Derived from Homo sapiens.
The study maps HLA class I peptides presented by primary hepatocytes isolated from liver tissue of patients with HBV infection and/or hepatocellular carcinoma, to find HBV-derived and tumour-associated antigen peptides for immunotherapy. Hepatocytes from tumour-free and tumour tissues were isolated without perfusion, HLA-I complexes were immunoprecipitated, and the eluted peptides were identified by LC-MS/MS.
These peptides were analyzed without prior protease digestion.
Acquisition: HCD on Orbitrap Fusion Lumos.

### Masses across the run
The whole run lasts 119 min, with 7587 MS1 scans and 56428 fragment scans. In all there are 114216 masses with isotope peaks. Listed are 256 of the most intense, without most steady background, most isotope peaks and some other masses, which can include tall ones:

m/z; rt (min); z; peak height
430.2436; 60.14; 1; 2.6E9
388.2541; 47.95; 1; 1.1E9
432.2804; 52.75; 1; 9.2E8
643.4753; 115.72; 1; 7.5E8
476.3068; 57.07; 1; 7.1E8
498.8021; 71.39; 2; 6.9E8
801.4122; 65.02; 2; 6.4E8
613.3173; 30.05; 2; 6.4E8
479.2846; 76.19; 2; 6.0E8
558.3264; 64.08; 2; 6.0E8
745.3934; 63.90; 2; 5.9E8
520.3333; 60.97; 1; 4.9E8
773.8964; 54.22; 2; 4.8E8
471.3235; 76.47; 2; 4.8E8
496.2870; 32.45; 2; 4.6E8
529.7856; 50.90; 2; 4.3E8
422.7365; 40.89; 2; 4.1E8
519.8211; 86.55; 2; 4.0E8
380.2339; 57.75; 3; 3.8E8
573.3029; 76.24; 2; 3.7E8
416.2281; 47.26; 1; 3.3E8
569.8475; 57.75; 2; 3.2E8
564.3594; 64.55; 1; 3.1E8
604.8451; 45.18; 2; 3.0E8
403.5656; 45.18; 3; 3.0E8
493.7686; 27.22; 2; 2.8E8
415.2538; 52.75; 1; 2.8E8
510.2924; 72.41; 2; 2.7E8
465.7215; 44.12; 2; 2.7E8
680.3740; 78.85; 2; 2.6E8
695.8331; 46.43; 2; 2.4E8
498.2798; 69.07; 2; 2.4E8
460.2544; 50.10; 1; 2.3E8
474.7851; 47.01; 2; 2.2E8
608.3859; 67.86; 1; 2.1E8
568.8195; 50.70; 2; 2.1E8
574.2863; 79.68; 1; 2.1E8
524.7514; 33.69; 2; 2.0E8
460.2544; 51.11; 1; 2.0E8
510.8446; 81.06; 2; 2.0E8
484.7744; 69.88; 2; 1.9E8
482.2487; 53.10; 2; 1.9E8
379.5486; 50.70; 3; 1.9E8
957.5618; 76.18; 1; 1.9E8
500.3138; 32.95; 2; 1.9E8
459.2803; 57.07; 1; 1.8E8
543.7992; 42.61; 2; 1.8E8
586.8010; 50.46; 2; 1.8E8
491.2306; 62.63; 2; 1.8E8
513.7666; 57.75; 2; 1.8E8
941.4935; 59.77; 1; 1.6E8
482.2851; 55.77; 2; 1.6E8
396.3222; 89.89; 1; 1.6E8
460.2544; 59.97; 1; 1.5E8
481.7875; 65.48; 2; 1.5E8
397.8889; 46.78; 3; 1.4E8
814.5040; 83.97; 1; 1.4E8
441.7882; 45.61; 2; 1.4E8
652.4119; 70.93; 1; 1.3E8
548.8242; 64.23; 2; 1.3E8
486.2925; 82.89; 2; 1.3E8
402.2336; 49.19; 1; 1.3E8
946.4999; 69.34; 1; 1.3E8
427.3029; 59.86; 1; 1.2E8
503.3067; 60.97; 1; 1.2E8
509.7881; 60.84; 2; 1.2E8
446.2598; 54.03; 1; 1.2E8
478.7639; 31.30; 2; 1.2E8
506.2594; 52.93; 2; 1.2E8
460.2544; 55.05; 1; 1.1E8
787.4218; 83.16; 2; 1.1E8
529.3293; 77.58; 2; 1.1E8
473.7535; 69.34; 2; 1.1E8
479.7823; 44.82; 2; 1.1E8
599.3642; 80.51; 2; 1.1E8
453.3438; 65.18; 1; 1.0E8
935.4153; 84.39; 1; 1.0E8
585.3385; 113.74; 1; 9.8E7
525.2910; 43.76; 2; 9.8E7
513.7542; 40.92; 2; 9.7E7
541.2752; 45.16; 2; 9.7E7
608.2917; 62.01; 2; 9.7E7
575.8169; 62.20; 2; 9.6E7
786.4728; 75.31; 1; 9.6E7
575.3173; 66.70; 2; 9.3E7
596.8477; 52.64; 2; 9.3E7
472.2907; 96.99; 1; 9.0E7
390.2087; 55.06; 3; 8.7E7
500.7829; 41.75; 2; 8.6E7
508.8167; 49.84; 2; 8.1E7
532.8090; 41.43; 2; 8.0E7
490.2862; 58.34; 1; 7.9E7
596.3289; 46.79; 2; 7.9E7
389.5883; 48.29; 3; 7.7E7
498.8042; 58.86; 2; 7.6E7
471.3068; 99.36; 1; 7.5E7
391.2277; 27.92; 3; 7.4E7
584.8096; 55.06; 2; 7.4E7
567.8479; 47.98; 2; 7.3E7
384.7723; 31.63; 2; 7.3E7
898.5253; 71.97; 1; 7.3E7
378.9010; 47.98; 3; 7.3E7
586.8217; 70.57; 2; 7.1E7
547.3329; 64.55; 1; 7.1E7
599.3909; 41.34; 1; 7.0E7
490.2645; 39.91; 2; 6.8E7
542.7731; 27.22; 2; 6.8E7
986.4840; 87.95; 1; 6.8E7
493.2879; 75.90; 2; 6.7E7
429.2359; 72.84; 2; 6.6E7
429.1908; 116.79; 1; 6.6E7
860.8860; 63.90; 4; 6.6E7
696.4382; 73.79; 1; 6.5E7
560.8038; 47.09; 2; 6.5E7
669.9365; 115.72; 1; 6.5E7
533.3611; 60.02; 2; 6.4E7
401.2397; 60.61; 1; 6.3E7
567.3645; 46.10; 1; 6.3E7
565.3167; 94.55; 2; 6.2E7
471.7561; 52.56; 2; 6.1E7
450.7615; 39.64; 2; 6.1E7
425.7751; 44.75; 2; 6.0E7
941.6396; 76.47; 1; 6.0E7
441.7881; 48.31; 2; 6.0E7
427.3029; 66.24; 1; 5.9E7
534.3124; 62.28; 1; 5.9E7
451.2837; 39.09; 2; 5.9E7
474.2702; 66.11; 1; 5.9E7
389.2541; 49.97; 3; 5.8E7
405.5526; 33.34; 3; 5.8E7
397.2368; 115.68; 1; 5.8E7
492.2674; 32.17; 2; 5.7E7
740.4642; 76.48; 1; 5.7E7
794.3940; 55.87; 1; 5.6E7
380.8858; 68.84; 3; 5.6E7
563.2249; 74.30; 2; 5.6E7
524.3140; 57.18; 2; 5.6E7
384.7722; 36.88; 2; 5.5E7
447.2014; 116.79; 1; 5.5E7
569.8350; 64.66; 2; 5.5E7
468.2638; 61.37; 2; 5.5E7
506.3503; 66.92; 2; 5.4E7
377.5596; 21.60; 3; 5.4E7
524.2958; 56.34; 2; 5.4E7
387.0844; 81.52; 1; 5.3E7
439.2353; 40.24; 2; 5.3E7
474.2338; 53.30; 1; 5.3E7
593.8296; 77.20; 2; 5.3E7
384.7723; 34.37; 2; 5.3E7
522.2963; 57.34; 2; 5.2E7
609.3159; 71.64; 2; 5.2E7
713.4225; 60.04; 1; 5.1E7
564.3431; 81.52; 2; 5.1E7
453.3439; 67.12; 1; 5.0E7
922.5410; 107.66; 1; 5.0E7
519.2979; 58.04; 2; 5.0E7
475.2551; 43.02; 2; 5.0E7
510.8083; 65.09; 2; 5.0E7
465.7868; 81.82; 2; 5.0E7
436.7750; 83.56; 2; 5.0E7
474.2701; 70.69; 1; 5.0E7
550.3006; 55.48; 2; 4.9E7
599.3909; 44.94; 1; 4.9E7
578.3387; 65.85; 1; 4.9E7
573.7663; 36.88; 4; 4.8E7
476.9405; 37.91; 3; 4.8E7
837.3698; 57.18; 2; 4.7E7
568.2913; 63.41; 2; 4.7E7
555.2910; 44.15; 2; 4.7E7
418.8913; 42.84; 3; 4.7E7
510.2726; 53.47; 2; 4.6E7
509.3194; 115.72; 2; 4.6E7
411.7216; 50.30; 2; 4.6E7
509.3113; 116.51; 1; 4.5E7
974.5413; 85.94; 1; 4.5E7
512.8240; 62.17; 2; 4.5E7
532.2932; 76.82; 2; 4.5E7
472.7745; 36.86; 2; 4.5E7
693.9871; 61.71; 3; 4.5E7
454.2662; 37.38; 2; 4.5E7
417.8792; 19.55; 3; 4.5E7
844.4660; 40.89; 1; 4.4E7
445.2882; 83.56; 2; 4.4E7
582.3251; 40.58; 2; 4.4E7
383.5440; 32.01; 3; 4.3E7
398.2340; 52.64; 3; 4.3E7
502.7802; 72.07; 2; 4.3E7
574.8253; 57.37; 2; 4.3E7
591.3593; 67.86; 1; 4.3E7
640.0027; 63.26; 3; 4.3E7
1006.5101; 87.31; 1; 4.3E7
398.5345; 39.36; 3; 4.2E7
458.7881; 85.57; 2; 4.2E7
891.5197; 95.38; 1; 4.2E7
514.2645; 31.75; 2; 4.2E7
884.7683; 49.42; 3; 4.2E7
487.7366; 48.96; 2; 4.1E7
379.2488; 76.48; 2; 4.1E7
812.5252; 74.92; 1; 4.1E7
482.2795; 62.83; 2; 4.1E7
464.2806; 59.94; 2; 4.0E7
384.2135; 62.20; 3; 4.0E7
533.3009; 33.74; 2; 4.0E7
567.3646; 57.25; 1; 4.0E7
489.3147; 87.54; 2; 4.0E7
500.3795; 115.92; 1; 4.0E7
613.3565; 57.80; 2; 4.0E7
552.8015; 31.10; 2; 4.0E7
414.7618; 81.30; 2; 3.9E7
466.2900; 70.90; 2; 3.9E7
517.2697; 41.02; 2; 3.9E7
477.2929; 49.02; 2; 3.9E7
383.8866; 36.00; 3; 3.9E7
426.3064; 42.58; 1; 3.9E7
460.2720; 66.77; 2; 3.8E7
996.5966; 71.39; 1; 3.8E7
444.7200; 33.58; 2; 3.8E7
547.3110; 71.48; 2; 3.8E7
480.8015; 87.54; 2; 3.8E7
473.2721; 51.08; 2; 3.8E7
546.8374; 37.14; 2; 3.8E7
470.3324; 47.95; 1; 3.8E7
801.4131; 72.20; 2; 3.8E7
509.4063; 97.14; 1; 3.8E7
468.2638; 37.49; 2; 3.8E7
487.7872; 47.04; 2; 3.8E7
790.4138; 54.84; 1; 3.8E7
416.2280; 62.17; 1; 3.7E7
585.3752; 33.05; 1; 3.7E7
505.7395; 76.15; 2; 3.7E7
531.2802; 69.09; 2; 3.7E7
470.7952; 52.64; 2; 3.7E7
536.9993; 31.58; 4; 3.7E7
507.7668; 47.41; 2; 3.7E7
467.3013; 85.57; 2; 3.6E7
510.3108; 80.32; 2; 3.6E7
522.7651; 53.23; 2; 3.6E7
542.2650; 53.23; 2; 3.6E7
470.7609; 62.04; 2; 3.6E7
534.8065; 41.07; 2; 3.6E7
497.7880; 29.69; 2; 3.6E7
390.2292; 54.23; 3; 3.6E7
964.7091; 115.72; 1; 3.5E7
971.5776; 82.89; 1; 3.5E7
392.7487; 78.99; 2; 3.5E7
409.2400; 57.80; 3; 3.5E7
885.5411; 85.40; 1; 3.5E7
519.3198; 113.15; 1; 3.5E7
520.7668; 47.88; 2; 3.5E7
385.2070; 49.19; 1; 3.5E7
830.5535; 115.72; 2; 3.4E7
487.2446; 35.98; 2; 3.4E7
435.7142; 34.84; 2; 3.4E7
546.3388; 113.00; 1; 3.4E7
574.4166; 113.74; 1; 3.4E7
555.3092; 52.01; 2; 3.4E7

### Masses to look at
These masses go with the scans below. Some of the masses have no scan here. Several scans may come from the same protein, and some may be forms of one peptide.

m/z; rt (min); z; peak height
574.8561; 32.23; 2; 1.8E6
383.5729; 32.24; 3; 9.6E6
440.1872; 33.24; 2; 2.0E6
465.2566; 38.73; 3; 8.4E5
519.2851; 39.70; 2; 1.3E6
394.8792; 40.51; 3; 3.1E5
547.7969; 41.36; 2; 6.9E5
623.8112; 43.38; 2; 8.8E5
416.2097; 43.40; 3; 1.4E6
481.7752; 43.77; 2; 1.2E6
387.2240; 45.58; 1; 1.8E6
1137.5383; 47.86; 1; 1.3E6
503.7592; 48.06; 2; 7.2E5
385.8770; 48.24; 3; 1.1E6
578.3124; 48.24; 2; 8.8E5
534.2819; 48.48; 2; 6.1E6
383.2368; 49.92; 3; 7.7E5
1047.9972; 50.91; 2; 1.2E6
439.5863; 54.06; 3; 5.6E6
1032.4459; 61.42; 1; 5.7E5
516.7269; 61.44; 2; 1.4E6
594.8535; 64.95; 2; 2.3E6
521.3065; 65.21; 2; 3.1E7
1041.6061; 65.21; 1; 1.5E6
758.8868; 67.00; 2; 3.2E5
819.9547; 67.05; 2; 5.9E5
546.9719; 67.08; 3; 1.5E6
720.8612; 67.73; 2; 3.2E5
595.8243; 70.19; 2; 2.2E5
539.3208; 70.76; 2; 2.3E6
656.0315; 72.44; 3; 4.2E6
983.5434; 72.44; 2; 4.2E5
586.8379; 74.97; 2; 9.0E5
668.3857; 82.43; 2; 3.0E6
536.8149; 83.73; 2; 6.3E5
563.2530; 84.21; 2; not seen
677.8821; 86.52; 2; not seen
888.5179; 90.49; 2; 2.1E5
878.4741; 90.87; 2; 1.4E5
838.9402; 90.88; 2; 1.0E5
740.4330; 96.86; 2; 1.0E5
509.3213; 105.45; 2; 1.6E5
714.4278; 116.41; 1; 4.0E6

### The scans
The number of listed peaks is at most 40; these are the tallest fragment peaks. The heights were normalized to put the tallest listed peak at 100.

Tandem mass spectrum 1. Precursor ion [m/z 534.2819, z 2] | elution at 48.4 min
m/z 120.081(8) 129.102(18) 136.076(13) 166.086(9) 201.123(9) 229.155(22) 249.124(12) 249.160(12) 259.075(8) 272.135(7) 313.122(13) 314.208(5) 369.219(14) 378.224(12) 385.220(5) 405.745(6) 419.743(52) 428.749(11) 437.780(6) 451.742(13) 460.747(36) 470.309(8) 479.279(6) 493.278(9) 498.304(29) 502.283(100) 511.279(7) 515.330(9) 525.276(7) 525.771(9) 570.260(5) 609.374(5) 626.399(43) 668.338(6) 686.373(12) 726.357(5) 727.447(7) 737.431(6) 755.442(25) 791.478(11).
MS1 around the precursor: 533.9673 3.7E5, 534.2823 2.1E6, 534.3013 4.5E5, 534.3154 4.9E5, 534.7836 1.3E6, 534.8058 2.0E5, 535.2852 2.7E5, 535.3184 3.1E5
Ions assigned: 120.08: immonium F; 166.09: y1; 249.12: y2-CH4SO; 272.14: b2; 313.12: y2; 369.22: b6-H2O²⁺; 378.22: b6²⁺; 385.22: b3; 451.74: b7²⁺; 470.31: a4; 498.30: b4; 502.28: parent-CH4SO²⁺; 525.28: parent-H2O²⁺; 525.77: parent-NH3²⁺; 570.26: y4; 609.37: b5-NH3; 626.40: b5; 727.45: a6; 737.43: b6-H2O; 755.44: b6
Peptide: RDILKEM[Oxidation]F (confidence 0.99)
From: Lamina-associated polypeptide 2, isoforms beta/gamma (TMPO, P42167)

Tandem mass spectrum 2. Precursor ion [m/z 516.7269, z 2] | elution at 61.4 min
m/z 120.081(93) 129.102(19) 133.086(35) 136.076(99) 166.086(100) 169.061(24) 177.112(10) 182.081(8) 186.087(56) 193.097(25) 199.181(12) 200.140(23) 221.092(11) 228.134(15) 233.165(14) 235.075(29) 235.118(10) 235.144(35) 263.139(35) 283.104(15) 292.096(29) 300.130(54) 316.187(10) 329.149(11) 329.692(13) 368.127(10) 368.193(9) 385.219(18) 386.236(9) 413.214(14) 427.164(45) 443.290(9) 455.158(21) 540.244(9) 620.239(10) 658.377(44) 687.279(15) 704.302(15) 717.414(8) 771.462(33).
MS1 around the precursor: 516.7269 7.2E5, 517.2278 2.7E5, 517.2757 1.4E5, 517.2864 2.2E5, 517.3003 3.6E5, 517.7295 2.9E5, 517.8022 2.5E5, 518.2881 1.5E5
Ions assigned: 120.08: immonium F; 136.08: immonium Y; 166.09: y1; 169.06: b2-NH3; 186.09: b2; 193.10: internal GY-CO; 200.14: internal NI-CO; 221.09: internal GY; 228.13: internal NI; 235.08: internal SM[Oxidation]; 283.10: b3-NH3; 292.10: internal SM[Oxidation]G; 300.13: b3; 329.15: y2; 368.13: internal M[Oxidation]GY; 385.22: a4; 413.21: b4; 455.16: internal SM[Oxidation]GY; 620.24: y5; 687.28: b7-NH3; 704.30: b7
Peptide: GQNISM[Oxidation]GYF (confidence 0.99)
From: Long-chain-fatty-acid--CoA ligase 4 (ACSL4, O60488)

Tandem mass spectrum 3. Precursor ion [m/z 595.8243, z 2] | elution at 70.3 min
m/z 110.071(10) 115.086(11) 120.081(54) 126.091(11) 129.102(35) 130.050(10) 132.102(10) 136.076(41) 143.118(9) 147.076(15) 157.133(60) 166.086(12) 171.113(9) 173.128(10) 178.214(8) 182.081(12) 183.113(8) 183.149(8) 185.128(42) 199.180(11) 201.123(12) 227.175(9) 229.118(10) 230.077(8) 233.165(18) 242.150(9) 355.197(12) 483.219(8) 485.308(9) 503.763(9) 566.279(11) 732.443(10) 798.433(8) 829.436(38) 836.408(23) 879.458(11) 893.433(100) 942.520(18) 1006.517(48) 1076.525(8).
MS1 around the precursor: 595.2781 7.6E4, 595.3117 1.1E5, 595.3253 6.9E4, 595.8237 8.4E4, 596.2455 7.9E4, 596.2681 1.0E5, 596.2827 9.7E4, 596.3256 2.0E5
Ions assigned: 132.10: y1; 157.13: a2; 185.13: b2; 503.76: y9²⁺; 566.28: y4; 829.44: y8-CH4SO; 836.41: y7; 893.43: y8; 942.52: y9-CH4SO; 1006.52: y9
Peptide: ALLGGNVRMM[Oxidation]L (confidence 0.45); else ALLGGNVRM[Oxidation]ML (confidence 0.45)
From: Long-chain-fatty-acid--CoA ligase 4 (ACSL4, O60488)

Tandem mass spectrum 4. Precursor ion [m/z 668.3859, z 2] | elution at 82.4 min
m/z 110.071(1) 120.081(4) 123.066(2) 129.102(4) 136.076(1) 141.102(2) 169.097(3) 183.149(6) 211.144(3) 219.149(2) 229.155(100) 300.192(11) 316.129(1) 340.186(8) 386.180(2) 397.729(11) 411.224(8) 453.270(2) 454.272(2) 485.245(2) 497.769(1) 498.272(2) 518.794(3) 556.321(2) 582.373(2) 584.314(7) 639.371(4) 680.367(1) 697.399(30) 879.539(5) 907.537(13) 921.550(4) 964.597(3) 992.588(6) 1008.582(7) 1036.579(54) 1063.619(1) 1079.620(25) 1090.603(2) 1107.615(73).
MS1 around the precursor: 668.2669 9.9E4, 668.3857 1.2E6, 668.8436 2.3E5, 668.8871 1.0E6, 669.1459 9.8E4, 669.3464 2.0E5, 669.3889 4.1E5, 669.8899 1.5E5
Ions assigned: 141.10: internal AP-CO; 169.10: internal AP; 211.14: y2-H2O; 229.16: y2; 300.19: y3; 340.19: internal PIE; 386.18: b3; 397.73: b7²⁺; 411.22: y4-H2O; 453.27: internal LPIE; 454.27: b8²⁺; 485.25: b4; 518.79: b9²⁺; 556.32: a5; 584.31: b5; 639.37: y6; 680.37: b6-NH3; 697.40: b6; 879.54: a8; 907.54: b8; 1008.58: a9; 1036.58: b9; 1079.62: a10; 1107.62: b10
Peptide: DNRVVLPIEAPI (confidence 0.99)
From: Cytochrome c oxidase subunit 2 (MT-CO2, P00403)

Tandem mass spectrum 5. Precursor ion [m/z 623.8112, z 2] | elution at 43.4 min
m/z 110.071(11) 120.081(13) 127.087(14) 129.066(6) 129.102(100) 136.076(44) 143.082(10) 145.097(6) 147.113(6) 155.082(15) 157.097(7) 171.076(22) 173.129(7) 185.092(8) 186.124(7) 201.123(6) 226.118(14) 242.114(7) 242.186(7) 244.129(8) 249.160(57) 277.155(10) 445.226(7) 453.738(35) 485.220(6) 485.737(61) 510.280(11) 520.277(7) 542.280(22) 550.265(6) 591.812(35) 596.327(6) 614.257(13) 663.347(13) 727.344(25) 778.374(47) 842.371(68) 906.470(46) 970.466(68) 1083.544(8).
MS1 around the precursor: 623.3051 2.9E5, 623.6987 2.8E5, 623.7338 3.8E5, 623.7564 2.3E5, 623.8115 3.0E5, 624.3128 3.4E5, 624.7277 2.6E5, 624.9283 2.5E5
Ions assigned: 136.08: immonium Y; 242.19: internal LK; 244.13: internal KD; 249.16: a2; 277.16: b2; 453.74: y7-CH4SO²⁺; 485.22: y3; 485.74: y7²⁺; 510.28: y8-CH4SO²⁺; 520.28: b4; 542.28: y8²⁺; 550.27: y4-CH4SO; 591.81: parent-CH4SO²⁺; 614.26: y4; 663.35: y5-CH4SO; 727.34: y5; 778.37: y6-CH4SO; 842.37: y6; 906.47: y7-CH4SO; 970.47: y7; 1083.54: y8
Peptide: YLKDIERM[Oxidation]Y (confidence 0.99)
From: Long-chain-fatty-acid--CoA ligase 4 (ACSL4, O60488)

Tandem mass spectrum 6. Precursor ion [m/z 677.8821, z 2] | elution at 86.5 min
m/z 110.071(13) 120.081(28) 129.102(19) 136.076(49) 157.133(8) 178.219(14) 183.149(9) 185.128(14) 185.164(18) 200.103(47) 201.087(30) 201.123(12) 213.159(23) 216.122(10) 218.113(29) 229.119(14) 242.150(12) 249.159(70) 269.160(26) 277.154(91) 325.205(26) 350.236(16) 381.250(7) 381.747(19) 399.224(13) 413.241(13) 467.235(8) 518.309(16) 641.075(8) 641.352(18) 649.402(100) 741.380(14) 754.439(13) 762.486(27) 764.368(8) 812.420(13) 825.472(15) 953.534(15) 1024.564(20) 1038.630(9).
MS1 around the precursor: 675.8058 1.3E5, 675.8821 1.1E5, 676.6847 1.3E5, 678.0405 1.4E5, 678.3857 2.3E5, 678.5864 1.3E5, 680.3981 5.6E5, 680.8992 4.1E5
Ions assigned: 185.16: a2; 200.10: y2-H2O; 201.09: y2-NH3; 213.16: b2; 218.11: y2; 399.22: b4; 413.24: internal LADI; 641.35: b6; 754.44: b7; 825.47: b8; 953.53: b9; 1024.56: b10
Peptide: VLADIELAQALQA (confidence 0.99)
From: Protein mono-ADP-ribosyltransferase PARP3 (PARP3, Q9Y6F1)

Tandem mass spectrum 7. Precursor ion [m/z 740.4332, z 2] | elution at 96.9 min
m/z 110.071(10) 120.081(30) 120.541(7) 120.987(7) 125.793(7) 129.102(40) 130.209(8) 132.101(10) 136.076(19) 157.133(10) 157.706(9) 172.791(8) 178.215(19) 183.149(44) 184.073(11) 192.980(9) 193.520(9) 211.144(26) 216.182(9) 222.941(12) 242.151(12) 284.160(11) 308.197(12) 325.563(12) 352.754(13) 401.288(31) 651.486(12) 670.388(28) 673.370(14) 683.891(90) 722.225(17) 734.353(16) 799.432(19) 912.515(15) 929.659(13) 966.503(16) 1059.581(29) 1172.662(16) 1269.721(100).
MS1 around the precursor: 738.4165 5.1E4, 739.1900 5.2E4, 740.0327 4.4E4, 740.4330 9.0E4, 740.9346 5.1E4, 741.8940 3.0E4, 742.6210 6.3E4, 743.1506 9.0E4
Ions assigned: 120.08: immonium F; 132.10: y1; 183.15: a2; 211.14: b2; 308.20: b3; 401.29: y3; 670.39: y6; 683.89: y12²⁺; 799.43: y7; 912.52: y8; 1059.58: y9; 1172.66: y10; 1269.72: y11
Peptide: LPPLFLEPGDLRL (confidence 0.99)
From: Cytochrome c oxidase subunit 2 (MT-CO2, P00403)

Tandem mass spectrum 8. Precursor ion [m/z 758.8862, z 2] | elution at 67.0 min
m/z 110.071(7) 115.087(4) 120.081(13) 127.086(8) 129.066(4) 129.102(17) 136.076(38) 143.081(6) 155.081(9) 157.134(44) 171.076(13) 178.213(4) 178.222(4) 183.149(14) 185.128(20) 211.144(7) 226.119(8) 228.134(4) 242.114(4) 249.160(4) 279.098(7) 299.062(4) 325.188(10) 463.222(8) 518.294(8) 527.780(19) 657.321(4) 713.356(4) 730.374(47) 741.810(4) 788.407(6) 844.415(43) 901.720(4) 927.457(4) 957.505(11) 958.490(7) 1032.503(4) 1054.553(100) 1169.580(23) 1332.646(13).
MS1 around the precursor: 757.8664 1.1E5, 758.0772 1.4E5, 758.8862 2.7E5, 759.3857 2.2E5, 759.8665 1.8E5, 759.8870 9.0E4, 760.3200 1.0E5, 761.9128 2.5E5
Ions assigned: 136.08: immonium Y; 157.13: a2; 183.15: internal PI-CO; 185.13: b2; 211.14: internal PI; 228.13: internal IN; 279.10: internal YD; 325.19: internal PIN; 463.22: b4; 518.29: y4; 527.78: y9²⁺; 730.37: y6; 844.42: y7; 957.51: y8; 1054.55: y9; 1169.58: y10; 1332.65: y11
Peptide: ALYDPINPDRETL (confidence 0.99)
From: Transmembrane protein 143 (TMEM143, Q96AN5)

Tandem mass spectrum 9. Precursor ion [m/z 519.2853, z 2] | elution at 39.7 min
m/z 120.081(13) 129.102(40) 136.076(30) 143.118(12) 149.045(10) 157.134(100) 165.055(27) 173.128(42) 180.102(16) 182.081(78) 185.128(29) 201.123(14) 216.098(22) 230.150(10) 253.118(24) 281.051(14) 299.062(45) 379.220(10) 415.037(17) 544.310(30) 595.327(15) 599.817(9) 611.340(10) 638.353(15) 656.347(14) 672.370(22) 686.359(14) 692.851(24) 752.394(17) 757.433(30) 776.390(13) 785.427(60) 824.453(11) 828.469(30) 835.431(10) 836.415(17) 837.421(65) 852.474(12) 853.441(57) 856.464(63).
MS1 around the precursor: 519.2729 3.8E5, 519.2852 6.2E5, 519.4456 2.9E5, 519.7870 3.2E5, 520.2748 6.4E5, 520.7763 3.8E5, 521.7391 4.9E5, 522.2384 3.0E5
Ions assigned: 136.08: immonium Y; 157.13: a2; 182.08: y1; 185.13: b2; 638.35: y5; 752.39: y6; 835.43: y7-H2O; 836.42: y7-NH3; 853.44: y7
Peptide: AITNTKVQY (confidence 0.99)
From: B-cell lymphoma 6 protein (BCL6, P41182)

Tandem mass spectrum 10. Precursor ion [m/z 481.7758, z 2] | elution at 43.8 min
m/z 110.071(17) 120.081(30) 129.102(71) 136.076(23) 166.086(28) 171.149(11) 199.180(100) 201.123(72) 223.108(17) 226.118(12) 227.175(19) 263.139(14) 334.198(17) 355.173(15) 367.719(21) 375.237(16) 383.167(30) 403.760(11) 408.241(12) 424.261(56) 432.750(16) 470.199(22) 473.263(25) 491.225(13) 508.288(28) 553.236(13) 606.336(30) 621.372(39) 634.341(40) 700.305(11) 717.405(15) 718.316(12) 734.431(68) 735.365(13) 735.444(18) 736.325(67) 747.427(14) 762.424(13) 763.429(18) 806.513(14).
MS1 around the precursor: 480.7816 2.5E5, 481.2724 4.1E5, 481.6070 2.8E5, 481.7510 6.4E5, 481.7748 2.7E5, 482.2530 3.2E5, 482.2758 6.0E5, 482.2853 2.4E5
Ions assigned: 120.08: immonium F; 166.09: y1; 201.12: a2; 223.11: y2; 367.72: y6²⁺; 424.26: y7²⁺; 473.26: parent-NH3²⁺; 606.34: y5; 717.41: y6-NH3; 734.43: y6
Peptide: DLKRINGF (confidence 0.95)
From: Protein FAM162A (FAM162A, Q96A26)

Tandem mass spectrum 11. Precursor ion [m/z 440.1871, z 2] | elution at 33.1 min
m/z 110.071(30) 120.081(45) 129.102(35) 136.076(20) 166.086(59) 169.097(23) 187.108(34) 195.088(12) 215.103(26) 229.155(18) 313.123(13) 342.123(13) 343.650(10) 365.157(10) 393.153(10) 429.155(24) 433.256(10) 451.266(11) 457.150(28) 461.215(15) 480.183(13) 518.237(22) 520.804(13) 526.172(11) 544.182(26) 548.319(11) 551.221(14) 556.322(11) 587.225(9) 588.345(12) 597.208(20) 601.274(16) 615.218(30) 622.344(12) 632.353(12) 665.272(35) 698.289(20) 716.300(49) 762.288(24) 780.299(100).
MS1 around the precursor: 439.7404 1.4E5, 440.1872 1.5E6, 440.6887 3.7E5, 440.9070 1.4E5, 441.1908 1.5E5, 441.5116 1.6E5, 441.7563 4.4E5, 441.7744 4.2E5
Ions assigned: 110.07: immonium H; 120.08: immonium F; 166.09: y1; 187.11: a2; 195.09: internal GH; 215.10: b2; 313.12: b6-H2O²⁺; 342.12: internal M[Oxidation]GH; 429.16: internal M[Oxidation]GHS; 457.15: internal DM[Oxidation]GH; 461.22: y4; 518.24: y5; 601.27: y6-CH4SO; 665.27: y6; 716.30: y7-CH4SO; 762.29: y7-H2O; 780.30: y7
Peptide: VDM[Oxidation]GHSAF (confidence 0.99)
From: Heat shock protein 105 kDa (HSPH1, Q92598)

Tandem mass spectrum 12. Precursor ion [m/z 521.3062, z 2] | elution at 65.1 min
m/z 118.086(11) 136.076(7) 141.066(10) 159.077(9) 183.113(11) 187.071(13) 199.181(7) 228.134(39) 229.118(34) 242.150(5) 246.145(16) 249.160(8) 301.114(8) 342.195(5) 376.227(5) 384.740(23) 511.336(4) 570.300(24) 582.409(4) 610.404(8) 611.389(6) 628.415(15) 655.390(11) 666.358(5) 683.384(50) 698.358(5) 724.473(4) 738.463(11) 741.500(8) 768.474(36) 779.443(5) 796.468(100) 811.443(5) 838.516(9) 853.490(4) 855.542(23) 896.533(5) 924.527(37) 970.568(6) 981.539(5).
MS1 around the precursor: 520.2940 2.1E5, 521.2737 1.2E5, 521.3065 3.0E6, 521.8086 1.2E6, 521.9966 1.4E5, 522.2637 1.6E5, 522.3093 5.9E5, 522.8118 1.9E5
Ions assigned: 118.09: y1; 159.08: a2; 187.07: b2; 228.13: y2-H2O; 229.12: y2-NH3; 242.15: internal IQ; 246.15: y2; 301.11: b3; 342.20: b6²⁺; 511.34: internal RLIQ; 570.30: b5; 611.39: y5-NH3; 628.42: y5; 655.39: a6; 666.36: b6-NH3; 683.38: b6; 724.47: y6-NH3; 741.50: y6; 768.47: a7; 779.44: b7-NH3; 796.47: b7; 838.52: y7-NH3; 855.54: y7; 896.53: a8; 924.53: b8; 970.57: y8
Peptide: ADNLRLIQV (confidence 0.99)
From: Multifunctional methyltransferase subunit TRM112-like protein (TRMT112, Q9UI30)

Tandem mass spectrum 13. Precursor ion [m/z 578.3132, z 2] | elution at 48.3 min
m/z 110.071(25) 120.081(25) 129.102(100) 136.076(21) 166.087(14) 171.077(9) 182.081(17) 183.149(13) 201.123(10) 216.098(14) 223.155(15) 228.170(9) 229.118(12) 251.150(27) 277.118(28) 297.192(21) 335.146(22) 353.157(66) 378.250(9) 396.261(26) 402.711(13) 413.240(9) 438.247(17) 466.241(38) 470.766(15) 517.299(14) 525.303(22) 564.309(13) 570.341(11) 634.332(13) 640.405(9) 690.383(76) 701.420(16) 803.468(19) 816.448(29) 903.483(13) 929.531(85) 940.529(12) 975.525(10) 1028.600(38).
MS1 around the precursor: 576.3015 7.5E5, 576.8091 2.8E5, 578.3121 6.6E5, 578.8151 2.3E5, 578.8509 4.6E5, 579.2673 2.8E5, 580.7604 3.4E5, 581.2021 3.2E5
Ions assigned: 110.07: immonium H; 120.08: immonium F; 166.09: y1; 216.10: b2; 277.12: y2-H2O; 297.19: internal PAK; 335.15: b3-H2O; 353.16: b3; 396.26: internal PAKV; 438.25: a4; 466.24: b4; 470.77: y8²⁺; 525.30: internal PAKVE; 634.33: b6; 690.38: y6; 803.47: y7; 940.53: y8
Peptide: SQHLPAKVEF (confidence 0.99)
From: Phosphoinositide 3-kinase adapter protein 1 (PIK3AP1, Q6ZUJ8)

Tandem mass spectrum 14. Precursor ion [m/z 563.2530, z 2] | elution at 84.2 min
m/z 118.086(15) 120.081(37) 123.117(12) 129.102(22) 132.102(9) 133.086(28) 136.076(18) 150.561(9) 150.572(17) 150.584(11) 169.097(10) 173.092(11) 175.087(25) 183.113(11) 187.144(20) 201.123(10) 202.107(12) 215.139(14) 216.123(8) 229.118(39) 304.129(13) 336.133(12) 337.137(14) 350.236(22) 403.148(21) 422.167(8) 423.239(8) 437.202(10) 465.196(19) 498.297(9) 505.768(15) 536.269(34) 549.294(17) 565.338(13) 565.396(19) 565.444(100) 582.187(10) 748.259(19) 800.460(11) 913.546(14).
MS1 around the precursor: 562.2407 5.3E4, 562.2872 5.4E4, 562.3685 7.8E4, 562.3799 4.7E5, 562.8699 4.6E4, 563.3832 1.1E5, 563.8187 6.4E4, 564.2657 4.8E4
Ions assigned: nothing assigned
Peptide: no reliable match

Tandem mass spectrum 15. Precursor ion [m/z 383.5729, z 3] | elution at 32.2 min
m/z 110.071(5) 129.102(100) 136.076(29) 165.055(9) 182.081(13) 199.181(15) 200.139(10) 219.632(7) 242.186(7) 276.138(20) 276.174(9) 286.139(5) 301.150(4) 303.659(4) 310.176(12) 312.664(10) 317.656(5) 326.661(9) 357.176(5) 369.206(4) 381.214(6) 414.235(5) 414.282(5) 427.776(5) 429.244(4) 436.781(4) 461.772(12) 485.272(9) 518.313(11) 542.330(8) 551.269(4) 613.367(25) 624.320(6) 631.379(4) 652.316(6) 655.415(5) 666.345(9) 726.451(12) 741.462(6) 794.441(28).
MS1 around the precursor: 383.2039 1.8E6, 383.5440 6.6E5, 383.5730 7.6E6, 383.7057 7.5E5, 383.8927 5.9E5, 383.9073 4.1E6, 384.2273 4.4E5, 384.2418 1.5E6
Ions assigned: 136.08: immonium Y; 182.08: y1; 199.18: a2; 242.19: b4²⁺; 286.14: internal GDI; 301.15: internal KGD; 310.18: y2; 357.18: internal GDIA; 381.21: y3; 414.24: internal KGDI; 429.24: internal KKGD; 461.77: y8²⁺; 518.31: y9²⁺; 655.42: b6; 666.35: y6; 794.44: y7
Peptide: ILKKGDIAKY (confidence 0.99)
From: Espin (ESPN, B1AK53)

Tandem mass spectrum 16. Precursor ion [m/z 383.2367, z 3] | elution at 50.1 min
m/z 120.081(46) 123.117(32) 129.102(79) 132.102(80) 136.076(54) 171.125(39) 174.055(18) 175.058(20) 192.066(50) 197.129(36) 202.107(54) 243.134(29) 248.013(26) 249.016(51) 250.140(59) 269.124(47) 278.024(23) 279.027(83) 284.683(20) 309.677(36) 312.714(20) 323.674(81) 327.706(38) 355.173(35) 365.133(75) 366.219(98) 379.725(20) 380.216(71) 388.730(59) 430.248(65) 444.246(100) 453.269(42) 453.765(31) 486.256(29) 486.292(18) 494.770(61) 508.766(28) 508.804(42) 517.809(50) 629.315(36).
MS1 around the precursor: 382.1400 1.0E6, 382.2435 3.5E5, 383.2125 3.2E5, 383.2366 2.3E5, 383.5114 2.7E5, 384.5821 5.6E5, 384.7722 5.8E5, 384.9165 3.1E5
Ions assigned: 132.10: y1; 136.08: immonium Y; 327.71: b5²⁺; 508.80: b8²⁺
Peptide: RDLLRYAKL (confidence 0.90)
From: Exocyst complex component 1 (EXOC1, Q9NV70)

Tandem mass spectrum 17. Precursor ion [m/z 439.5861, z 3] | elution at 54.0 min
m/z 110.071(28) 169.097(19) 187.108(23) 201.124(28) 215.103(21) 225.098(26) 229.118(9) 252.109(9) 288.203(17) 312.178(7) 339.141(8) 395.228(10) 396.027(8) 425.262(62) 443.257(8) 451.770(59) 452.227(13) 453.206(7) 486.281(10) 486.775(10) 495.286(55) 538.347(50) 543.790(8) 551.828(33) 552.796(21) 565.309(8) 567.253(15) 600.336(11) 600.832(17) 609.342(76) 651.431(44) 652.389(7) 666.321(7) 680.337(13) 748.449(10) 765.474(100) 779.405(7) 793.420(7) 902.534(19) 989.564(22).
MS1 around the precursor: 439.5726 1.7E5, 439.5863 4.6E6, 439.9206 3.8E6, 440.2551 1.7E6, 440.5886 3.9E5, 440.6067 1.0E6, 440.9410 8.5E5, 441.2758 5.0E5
Ions assigned: 110.07: immonium H; 187.11: a2; 201.12: internal LS; 215.10: b2; 225.10: internal SH; 229.12: internal DL; 252.11: internal HN; 288.20: y2; 339.14: internal SHN; 425.26: y3; 443.26: y7-NH3²⁺; 451.77: y7²⁺; 452.23: internal LSHN; 453.21: internal DLSH; 486.28: y8-H2O²⁺; 486.78: y8-NH3²⁺; 495.29: y8²⁺; 538.35: y4; 551.83: y9²⁺; 600.34: y10-H2O²⁺; 600.83: y10-NH3²⁺; 609.34: y10²⁺; 651.43: y5; 666.32: b6; 748.45: y6-NH3; 765.47: y6; 779.41: b7; 902.53: y7; 989.56: y8
Peptide: VDLSHNLIHRL (confidence 0.99)
From: Tsukushi (TSKU, Q8WUA8)

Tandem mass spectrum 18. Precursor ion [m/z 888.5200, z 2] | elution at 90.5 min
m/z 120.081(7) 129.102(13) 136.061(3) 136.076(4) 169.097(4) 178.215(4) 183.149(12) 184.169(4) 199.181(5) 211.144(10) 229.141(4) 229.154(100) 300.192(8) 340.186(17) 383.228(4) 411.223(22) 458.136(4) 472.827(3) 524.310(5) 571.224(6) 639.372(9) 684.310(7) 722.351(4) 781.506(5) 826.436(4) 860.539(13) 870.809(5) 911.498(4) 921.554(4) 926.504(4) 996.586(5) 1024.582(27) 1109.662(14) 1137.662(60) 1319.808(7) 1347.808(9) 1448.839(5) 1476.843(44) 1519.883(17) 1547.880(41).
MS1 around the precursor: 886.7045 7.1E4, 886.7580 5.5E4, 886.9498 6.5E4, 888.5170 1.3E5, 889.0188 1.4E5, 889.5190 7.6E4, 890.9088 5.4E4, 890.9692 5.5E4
Relative to scan 4, the neutral mass is about 440.27 Da heavier. Recurring here: scan 4's y2, y3 and y6. Moved by the same mass: that scan's b3 to 826.44 (b7 here), b5 to 1024.58 (b9 here), b6 to 1137.66 (b10 here), b8 to 1347.81 (b12 here), b9 to 1476.84 (b13 here).
Ions assigned: 169.10: internal AP; 199.18: a2; 211.14: y2-H2O; 229.15: y2; 300.19: y3; 340.19: internal PIE; 411.22: y4-H2O; 524.31: y5-H2O; 639.37: y6; 826.44: b7; 996.59: a9; 1024.58: b9; 1109.66: a10; 1137.66: b10; 1319.81: a12; 1347.81: b12; 1448.84: a13; 1476.84: b13; 1519.88: a14; 1547.88: b14
Peptide: LLDVDNRVVLPIEAPI (confidence 0.90)
From: Cytochrome c oxidase subunit 2 (MT-CO2, P00403)

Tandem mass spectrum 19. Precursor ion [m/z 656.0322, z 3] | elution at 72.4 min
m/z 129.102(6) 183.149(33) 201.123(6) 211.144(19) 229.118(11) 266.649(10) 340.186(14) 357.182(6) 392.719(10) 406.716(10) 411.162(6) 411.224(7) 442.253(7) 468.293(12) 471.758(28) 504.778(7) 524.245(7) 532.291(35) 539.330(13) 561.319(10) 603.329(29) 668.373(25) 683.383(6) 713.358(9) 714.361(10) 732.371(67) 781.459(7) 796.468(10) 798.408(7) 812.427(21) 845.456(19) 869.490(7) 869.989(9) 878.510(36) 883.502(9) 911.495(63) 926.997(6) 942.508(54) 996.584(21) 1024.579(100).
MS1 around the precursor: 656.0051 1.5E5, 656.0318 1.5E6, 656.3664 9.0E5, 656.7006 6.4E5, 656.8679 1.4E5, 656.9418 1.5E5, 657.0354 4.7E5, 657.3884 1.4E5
Ions assigned: 183.15: internal LP-CO; 201.12: a2; 211.14: internal LP; 229.12: b2; 266.65: y4²⁺; 340.19: internal PIE; 357.18: b6²⁺; 406.72: b7²⁺; 411.22: internal PIEA; 468.29: y4-CH4SO; 471.76: y8²⁺; 532.29: y4; 539.33: y5-CH4SO; 561.32: b10²⁺; 603.33: y5; 668.37: y6-CH4SO; 713.36: b6; 714.36: y6-H2O; 732.37: y6; 781.46: y7-CH4SO; 812.43: b7; 845.46: y7; 869.49: y15²⁺; 869.99: y15²⁺ 13C; 878.51: y8-CH4SO; 883.50: a8; 911.50: b8; 927.00: y16²⁺; 942.51: y8; 996.58: a9; 1024.58: b9
Peptide: LDVDNRVVLPIEAPIRM[Oxidation] (confidence 0.99)
From: Cytochrome c oxidase subunit 2 (MT-CO2, P00403)

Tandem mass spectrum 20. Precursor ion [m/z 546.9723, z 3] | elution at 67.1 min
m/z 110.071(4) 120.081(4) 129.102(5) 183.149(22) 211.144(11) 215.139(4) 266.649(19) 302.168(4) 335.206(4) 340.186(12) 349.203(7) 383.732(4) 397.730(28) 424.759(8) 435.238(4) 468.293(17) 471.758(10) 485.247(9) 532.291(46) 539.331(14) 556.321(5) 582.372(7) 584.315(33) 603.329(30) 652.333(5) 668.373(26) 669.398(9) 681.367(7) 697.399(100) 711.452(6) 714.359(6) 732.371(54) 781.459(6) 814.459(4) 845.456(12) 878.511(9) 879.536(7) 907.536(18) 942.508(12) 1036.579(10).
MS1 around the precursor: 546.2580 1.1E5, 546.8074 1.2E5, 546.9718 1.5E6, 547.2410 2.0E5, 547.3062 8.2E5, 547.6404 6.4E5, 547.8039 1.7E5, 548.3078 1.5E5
Against scan 19, the neutral mass is about 327.18 Da lighter. The peaks in common include that scan's y4, y4²⁺, y5, y6, y7, y8 and y8²⁺. Shifted by that mass, divided by the ion's charge: scan 19's b7 to 485.25 (b4 here), b8 to 584.32 (b5 here), b9 to 697.40 (b6 here), b10²⁺ to 397.73 (b7²⁺ here).
Ions assigned: 183.15: internal LP-CO; 211.14: internal LP; 266.65: y4²⁺; 302.17: y5²⁺; 340.19: internal PIE; 349.20: b6²⁺; 397.73: b7²⁺; 435.24: y3; 468.29: y4-CH4SO; 471.76: y8²⁺; 485.25: b4; 532.29: y4; 539.33: y5-CH4SO; 556.32: a5; 584.32: b5; 603.33: y5; 668.37: y6-CH4SO; 697.40: b6; 714.36: y6-H2O; 732.37: y6; 781.46: y7-CH4SO; 845.46: y7; 878.51: y8-CH4SO; 879.54: a8; 907.54: b8; 942.51: y8; 1036.58: b9
Peptide: DNRVVLPIEAPIRM[Oxidation] (confidence 0.99)
From: Cytochrome c oxidase subunit 2 (MT-CO2, P00403)

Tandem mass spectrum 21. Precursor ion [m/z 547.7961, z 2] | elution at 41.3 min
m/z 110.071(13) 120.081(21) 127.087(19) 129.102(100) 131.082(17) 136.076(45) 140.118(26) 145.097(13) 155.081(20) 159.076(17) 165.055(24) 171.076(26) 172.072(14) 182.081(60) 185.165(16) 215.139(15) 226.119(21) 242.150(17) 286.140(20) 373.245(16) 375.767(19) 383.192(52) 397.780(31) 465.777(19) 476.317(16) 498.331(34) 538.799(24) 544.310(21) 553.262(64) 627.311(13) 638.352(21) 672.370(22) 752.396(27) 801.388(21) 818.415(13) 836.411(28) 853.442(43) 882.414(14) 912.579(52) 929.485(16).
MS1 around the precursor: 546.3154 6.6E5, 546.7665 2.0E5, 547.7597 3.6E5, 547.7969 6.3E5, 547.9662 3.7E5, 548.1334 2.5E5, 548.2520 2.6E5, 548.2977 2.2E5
Relative to scan 9, this peptide measures about 57.02 Da heavier. The peaks in common include scan 9's y1, y5, y6 and y7. Moved by the same mass: that scan's b2 to 242.15 (b3 here).
Ions assigned: 136.08: immonium Y; 182.08: y1; 242.15: b3; 638.35: y5; 752.40: y6; 836.41: y7-NH3; 853.44: y7
Peptide: GAITNTKVQY (confidence 0.90)
From: B-cell lymphoma 6 protein (BCL6, P41182)

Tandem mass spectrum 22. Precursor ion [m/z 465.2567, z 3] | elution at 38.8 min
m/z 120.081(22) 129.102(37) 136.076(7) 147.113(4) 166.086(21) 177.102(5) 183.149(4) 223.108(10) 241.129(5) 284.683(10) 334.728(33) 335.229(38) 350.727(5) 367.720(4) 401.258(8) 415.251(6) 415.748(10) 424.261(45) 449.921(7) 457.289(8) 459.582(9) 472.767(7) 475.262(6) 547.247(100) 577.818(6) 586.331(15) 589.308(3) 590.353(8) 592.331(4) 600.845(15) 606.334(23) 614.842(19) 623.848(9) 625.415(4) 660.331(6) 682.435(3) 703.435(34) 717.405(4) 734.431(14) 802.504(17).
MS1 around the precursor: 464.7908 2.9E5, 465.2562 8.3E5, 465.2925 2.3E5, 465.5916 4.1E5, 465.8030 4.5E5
Against scan 10, this peptide measures about 431.21 Da heavier. Recurring here: scan 10's y1, y2, y5, y6, y6²⁺ and y7²⁺.
Ions assigned: 120.08: immonium F; 166.09: y1; 223.11: y2; 241.13: b2-NH3; 367.72: y6²⁺; 415.75: y7-NH3²⁺; 424.26: y7²⁺; 459.58: parent-NH3³⁺; 472.77: b8²⁺; 547.25: b5; 577.82: b10-NH3²⁺; 586.33: b10²⁺; 589.31: y5-NH3; 606.33: y5; 614.84: b11²⁺; 660.33: b6; 717.41: y6-NH3; 734.43: y6
Peptide: TRSSDLKRINGF (confidence 0.99)
From: Protein FAM162A (FAM162A, Q96A26)

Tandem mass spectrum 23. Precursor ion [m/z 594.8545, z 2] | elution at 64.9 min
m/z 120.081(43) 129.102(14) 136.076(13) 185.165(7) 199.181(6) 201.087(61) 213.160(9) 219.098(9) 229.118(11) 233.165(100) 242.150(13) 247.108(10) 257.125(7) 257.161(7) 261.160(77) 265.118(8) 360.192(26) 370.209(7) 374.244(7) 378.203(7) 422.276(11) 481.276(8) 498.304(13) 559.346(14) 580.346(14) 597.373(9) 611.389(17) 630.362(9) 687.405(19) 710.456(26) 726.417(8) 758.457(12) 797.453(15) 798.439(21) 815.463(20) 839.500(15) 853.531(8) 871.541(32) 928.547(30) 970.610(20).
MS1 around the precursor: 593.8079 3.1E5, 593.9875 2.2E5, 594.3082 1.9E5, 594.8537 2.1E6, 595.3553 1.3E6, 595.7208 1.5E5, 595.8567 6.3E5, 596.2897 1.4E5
Ions assigned: 120.08: immonium F; 185.17: internal LV-CO; 201.09: y2-H2O; 213.16: internal LV; 219.10: y2; 229.12: internal VE; 233.17: a2; 242.15: internal IQ; 257.13: internal QQ; 257.16: internal QK; 261.16: b2; 370.21: internal IQQ; 374.24: b3; 498.30: internal IQQK; 559.35: y5; 630.36: b5; 687.41: y6; 758.46: b6; 797.45: y7-H2O; 798.44: y7-NH3; 815.46: y7; 853.53: b7-H2O; 871.54: b7; 928.55: y8; 970.61: b8
Peptide: FLIQQKLVEA (confidence 0.99)
From: FERM domain-containing protein 4B (FRMD4B, Q9Y2L6)

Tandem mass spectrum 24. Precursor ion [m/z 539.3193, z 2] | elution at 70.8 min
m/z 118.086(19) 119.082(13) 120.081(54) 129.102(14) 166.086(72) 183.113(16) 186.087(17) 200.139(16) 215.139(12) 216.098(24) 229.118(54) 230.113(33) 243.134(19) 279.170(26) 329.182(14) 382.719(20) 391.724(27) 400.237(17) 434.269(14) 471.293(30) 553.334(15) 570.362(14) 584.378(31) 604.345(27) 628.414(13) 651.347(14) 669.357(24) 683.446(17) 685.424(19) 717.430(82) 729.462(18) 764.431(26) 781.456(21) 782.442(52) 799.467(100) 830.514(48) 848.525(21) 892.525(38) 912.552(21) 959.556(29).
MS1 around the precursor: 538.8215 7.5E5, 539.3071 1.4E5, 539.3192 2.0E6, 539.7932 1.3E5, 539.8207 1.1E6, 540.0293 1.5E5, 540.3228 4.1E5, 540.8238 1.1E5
Ions assigned: 120.08: immonium F; 166.09: y1; 215.14: internal IT; 216.10: internal TN; 230.11: b2; 279.17: y2; 329.18: internal ITN; 391.72: b7-NH3²⁺; 400.24: b7²⁺; 471.29: b4; 584.38: b5; 685.42: b6; 781.46: b7-H2O; 782.44: b7-NH3; 799.47: b7; 830.51: y7-H2O; 848.53: y7; 912.55: b8; 959.56: y8-NH3
Peptide: TQKLITNIF (confidence 0.99)
From: Protein mono-ADP-ribosyltransferase PARP3 (PARP3, Q9Y6F1)

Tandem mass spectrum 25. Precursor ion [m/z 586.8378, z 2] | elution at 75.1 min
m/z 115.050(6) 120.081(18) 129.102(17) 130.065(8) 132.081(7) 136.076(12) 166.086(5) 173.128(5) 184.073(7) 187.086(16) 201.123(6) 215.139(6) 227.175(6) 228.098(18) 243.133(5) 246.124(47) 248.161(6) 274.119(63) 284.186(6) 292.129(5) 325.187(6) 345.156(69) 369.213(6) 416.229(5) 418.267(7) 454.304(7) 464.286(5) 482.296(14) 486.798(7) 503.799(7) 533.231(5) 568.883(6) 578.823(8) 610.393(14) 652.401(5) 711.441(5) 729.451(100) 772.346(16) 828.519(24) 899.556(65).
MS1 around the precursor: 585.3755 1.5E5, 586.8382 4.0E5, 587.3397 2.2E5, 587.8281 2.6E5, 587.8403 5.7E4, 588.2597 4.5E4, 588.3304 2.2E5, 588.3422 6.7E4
Ions assigned: 215.14: internal TL; 246.12: a2; 248.16: y2; 274.12: b2; 345.16: b3; 369.21: internal AVPT; 418.27: y4; 482.30: internal PTLGL; 610.39: internal PTLGLK; 711.44: y7-H2O; 729.45: y7; 828.52: y8; 899.56: y9
Peptide: SWAVPTLGLKT (confidence 0.99)
From: Cytochrome c oxidase subunit 2 (MT-CO2, P00403)

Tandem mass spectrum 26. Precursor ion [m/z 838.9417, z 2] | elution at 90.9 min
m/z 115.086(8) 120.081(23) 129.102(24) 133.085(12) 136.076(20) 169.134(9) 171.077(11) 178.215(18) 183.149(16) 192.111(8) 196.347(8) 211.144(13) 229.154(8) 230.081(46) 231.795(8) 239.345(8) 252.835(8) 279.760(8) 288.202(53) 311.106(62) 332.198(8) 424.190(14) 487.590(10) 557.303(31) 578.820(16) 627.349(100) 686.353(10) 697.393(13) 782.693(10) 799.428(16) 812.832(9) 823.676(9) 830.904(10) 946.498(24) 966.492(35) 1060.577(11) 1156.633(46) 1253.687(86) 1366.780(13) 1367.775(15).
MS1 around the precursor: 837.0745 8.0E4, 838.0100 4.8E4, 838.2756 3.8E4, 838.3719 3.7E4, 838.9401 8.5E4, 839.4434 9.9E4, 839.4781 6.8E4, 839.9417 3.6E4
Ions assigned: 120.08: immonium F; 136.08: immonium Y; 183.15: internal LP-CO; 211.14: internal LP; 288.20: y2; 311.11: b2; 424.19: b3; 557.30: y5; 578.82: y10²⁺; 627.35: y11²⁺; 686.35: y6; 697.39: internal PPLFLE; 799.43: y7; 946.50: y8; 1156.63: y10; 1253.69: y11; 1366.78: y12; 1367.78: y12 13C
Peptide: YM[Oxidation]LPPLFLEPGDLR (confidence 0.99)
From: Cytochrome c oxidase subunit 2 (MT-CO2, P00403)

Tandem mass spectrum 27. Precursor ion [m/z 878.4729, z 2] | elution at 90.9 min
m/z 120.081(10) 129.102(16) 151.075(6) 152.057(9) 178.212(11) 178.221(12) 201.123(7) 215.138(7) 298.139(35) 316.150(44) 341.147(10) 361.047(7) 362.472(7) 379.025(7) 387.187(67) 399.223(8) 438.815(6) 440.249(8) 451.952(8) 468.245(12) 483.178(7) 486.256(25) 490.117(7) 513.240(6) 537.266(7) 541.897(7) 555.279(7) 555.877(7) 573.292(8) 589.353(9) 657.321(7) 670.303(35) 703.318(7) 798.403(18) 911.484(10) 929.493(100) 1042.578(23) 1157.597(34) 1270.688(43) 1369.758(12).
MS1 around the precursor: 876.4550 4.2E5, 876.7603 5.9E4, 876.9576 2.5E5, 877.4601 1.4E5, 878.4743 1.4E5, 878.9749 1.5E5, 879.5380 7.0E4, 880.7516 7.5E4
Ions assigned: 201.12: internal SL; 215.14: internal TL; 298.14: b3-H2O; 316.15: b3; 341.15: internal PGAD; 387.19: b4; 399.22: internal AVID; 468.25: b5-H2O; 486.26: b5; 555.28: internal PGADTL; 589.35: y5; 911.48: y9-H2O; 929.49: y9; 1042.58: y10; 1157.60: y11; 1270.69: y12; 1369.76: y13
Peptide: DSLAVIDIPGADTLDKL (confidence 0.90)
From: Long-chain-fatty-acid--CoA ligase 4 (ACSL4, O60488)

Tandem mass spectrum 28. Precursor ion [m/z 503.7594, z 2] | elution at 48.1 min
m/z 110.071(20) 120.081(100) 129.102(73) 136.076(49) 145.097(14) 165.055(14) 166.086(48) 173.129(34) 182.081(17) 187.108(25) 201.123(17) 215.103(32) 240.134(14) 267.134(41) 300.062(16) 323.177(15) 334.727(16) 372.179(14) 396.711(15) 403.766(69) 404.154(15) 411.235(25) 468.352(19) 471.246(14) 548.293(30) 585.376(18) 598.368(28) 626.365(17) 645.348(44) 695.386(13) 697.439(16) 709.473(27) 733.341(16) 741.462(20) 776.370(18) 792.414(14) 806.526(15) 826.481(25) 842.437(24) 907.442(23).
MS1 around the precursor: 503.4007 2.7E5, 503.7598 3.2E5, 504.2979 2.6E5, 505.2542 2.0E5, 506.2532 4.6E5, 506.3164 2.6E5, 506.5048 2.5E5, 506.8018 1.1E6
Ions assigned: 110.07: immonium H; 120.08: immonium F; 187.11: a2; 215.10: b2; 323.18: y6²⁺; 372.18: internal PHH; 396.71: y7²⁺; 411.24: y4; 471.25: internal PHHV; 548.29: y5; 645.35: y6; 733.34: b6; 792.41: y7; 907.44: y8
Peptide: VDFPHHVGV (confidence 0.99)
From: Protein WWC3 (WWC3, Q9ULE0)

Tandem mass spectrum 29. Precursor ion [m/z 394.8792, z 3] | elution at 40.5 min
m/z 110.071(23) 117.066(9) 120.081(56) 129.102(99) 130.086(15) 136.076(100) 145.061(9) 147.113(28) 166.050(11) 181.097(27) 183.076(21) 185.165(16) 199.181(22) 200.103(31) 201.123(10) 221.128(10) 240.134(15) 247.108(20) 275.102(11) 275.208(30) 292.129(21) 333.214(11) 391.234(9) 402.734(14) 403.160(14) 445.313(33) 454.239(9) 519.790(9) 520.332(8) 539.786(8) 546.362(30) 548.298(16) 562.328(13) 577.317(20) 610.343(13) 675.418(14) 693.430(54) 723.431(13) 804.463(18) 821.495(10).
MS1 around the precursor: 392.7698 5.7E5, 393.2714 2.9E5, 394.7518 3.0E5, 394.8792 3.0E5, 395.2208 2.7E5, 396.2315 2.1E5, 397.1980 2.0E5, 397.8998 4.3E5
Ions assigned: 110.07: immonium H; 117.07: a2; 145.06: b2; 454.24: y4; 519.79: y9²⁺; 539.79: y10-NH3²⁺; 548.30: y10²⁺; 610.34: y5; 723.43: y6
Peptide: SGSDLIRHQGI (confidence 0.90)
From: Zinc finger protein 383 (ZNF383, Q8NA42)

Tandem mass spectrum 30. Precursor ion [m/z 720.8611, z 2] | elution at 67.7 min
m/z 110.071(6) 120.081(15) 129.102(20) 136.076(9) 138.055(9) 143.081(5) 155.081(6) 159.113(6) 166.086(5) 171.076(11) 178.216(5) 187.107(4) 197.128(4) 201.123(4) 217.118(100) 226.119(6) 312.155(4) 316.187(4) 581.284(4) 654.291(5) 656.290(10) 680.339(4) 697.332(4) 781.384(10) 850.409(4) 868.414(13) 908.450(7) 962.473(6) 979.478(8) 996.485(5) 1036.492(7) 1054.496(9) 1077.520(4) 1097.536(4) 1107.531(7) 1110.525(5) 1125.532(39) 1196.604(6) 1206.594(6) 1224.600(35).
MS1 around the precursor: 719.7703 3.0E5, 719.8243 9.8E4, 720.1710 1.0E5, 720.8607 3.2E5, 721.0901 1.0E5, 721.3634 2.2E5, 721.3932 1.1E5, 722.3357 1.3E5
Ions assigned: 110.07: immonium H; 171.08: b2-H2O; 197.13: internal VP; 217.12: y2; 316.19: y3; 781.38: b7; 850.41: b8-H2O; 868.41: b8; 1036.49: b9-H2O; 1054.50: b9; 1097.54: a10; 1107.53: b10-H2O; 1125.53: b10; 1196.60: a11; 1206.59: b11-H2O; 1224.60: b11
Peptide: TSQDVLHSWAVPT (confidence 0.90)
From: Cytochrome c oxidase subunit 2 (MT-CO2, P00403)

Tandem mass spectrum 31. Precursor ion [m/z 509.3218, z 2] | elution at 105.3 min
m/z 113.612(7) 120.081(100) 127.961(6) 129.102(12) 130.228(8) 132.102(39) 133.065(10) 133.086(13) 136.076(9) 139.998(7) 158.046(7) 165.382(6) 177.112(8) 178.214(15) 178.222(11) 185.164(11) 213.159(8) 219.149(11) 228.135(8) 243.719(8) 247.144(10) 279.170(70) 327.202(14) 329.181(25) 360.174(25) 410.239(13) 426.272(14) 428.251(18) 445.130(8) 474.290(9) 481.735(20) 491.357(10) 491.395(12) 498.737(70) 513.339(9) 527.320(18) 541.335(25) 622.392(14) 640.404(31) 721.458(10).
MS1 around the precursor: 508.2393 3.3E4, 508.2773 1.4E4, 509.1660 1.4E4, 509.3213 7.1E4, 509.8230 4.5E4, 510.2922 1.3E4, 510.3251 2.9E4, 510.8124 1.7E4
Ions assigned: 120.08: immonium F; 132.10: y1; 185.16: internal VI-CO; 213.16: internal VI; 219.15: internal VF-CO; 228.14: b2; 247.14: internal VF; 279.17: y2; 329.18: b3; 410.24: b4-H2O; 428.25: b4; 513.34: a5; 541.34: b5; 622.39: b6-H2O; 640.40: b6; 721.46: b7-H2O
Peptide: NITVIVVFL (confidence 0.65); else VLTNLVVFL (confidence 0.30)
From: Protein phosphatase 1E (PPM1E, Q8WY54), if the peptide is right

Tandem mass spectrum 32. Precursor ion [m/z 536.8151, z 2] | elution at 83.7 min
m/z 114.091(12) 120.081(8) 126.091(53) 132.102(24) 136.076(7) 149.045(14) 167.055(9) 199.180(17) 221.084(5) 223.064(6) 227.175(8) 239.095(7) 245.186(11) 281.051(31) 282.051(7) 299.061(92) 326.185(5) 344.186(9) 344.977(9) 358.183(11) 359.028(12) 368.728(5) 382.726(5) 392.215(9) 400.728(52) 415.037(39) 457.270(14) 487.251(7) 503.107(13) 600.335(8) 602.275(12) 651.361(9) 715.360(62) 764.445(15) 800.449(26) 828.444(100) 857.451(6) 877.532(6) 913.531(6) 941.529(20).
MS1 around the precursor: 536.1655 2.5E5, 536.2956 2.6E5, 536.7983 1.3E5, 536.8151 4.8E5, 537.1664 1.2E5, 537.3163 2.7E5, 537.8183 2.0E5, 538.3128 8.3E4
Ions assigned: 114.09: y1-H2O; 120.08: immonium F; 132.10: y1; 199.18: a2; 227.18: b2; 245.19: y2; 358.18: b6²⁺; 651.36: b6-CH4SO; 715.36: b6; 764.45: b7-CH4SO; 800.45: a7; 828.44: b7; 877.53: b8-CH4SO; 913.53: a8; 941.53: b8
Peptide: LLFHGM[Oxidation]LLL (confidence 0.99)
From: Probable palmitoyltransferase ZDHHC24 (ZDHHC24, Q6UX98)

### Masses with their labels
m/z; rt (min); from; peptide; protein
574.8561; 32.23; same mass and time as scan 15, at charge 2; ILKKGDIAKY; ESPN
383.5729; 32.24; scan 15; ILKKGDIAKY; ESPN
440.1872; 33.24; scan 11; VDM[Oxidation]GHSAF; HSPH1
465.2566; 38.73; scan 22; TRSSDLKRINGF; FAM162A
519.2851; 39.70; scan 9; AITNTKVQY; BCL6
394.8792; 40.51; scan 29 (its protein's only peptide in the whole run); SGSDLIRHQGI; ZNF383 (rests on one peptide)
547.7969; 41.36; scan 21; GAITNTKVQY; BCL6
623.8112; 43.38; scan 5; YLKDIERM[Oxidation]Y; ACSL4
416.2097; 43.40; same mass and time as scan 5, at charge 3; YLKDIERM[Oxidation]Y; ACSL4
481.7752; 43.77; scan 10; DLKRINGF; FAM162A
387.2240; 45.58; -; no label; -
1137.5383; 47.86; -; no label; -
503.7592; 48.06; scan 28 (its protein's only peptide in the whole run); VDFPHHVGV; WWC3 (rests on one peptide)
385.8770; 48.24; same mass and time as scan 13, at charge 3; SQHLPAKVEF; PIK3AP1
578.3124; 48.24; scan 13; SQHLPAKVEF; PIK3AP1
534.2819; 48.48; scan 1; RDILKEM[Oxidation]F; TMPO
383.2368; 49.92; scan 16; RDLLRYAKL; EXOC1
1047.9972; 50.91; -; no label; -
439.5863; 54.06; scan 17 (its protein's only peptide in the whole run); VDLSHNLIHRL; TSKU (rests on one peptide)
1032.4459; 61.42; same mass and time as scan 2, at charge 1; GQNISM[Oxidation]GYF; ACSL4
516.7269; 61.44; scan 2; GQNISM[Oxidation]GYF; ACSL4
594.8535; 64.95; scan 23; FLIQQKLVEA; FRMD4B
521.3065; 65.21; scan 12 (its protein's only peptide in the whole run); ADNLRLIQV; TRMT112 (rests on one peptide)
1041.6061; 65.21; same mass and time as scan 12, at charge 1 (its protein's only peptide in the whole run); ADNLRLIQV; TRMT112 (rests on one peptide)
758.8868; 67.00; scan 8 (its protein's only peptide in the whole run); ALYDPINPDRETL; TMEM143 (rests on one peptide)
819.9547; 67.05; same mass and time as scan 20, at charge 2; DNRVVLPIEAPIRM[Oxidation]; MT-CO2
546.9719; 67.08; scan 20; DNRVVLPIEAPIRM[Oxidation]; MT-CO2
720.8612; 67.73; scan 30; TSQDVLHSWAVPT; MT-CO2
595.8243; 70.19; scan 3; ALLGGNVRMM[Oxidation]L (site uncertain); ACSL4
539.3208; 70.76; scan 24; TQKLITNIF; PARP3
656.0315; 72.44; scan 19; LDVDNRVVLPIEAPIRM[Oxidation]; MT-CO2
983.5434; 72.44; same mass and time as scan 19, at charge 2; LDVDNRVVLPIEAPIRM[Oxidation]; MT-CO2
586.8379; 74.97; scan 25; SWAVPTLGLKT; MT-CO2
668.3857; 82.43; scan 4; DNRVVLPIEAPI; MT-CO2
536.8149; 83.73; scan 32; LLFHGM[Oxidation]LLL; ZDHHC24
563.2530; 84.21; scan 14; no label; -
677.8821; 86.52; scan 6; VLADIELAQALQA; PARP3
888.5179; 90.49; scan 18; LLDVDNRVVLPIEAPI; MT-CO2
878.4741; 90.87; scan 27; DSLAVIDIPGADTLDKL; ACSL4
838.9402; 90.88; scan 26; YM[Oxidation]LPPLFLEPGDLR; MT-CO2
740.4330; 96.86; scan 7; LPPLFLEPGDLRL; MT-CO2
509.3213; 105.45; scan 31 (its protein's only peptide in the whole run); NITVIVVFL (uncertain); PPM1E, if the peptide is right (rests on one peptide)
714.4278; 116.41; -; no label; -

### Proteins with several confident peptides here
- Scans 2, 3, 5 and 27: 4 peptides of Long-chain-fatty-acid--CoA ligase 4 (ACSL4, O60488). These scans cover residues 66-82, 430-440, 523-531 and 700-708 of its 711 residues.
- Scans 4, 7, 18, 19, 20, 25, 26 and 30: 8 peptides of Cytochrome c oxidase subunit 2 (MT-CO2, P00403). These scans cover residues 121-152 and 155-172 of its 227 residues.
- Scans 6 and 24: 2 peptides of Protein mono-ADP-ribosyltransferase PARP3 (PARP3, Q9Y6F1). These scans cover residues 189-197 and 288-300 of its 533 residues.
- Scans 9 and 21: 2 peptides of B-cell lymphoma 6 protein (BCL6, P41182). These scans cover residues 682-691 of its 706 residues.
- Scans 10 and 22: 2 peptides of Protein FAM162A (FAM162A, Q96A26). These scans cover residues 29-40 of its 154 residues.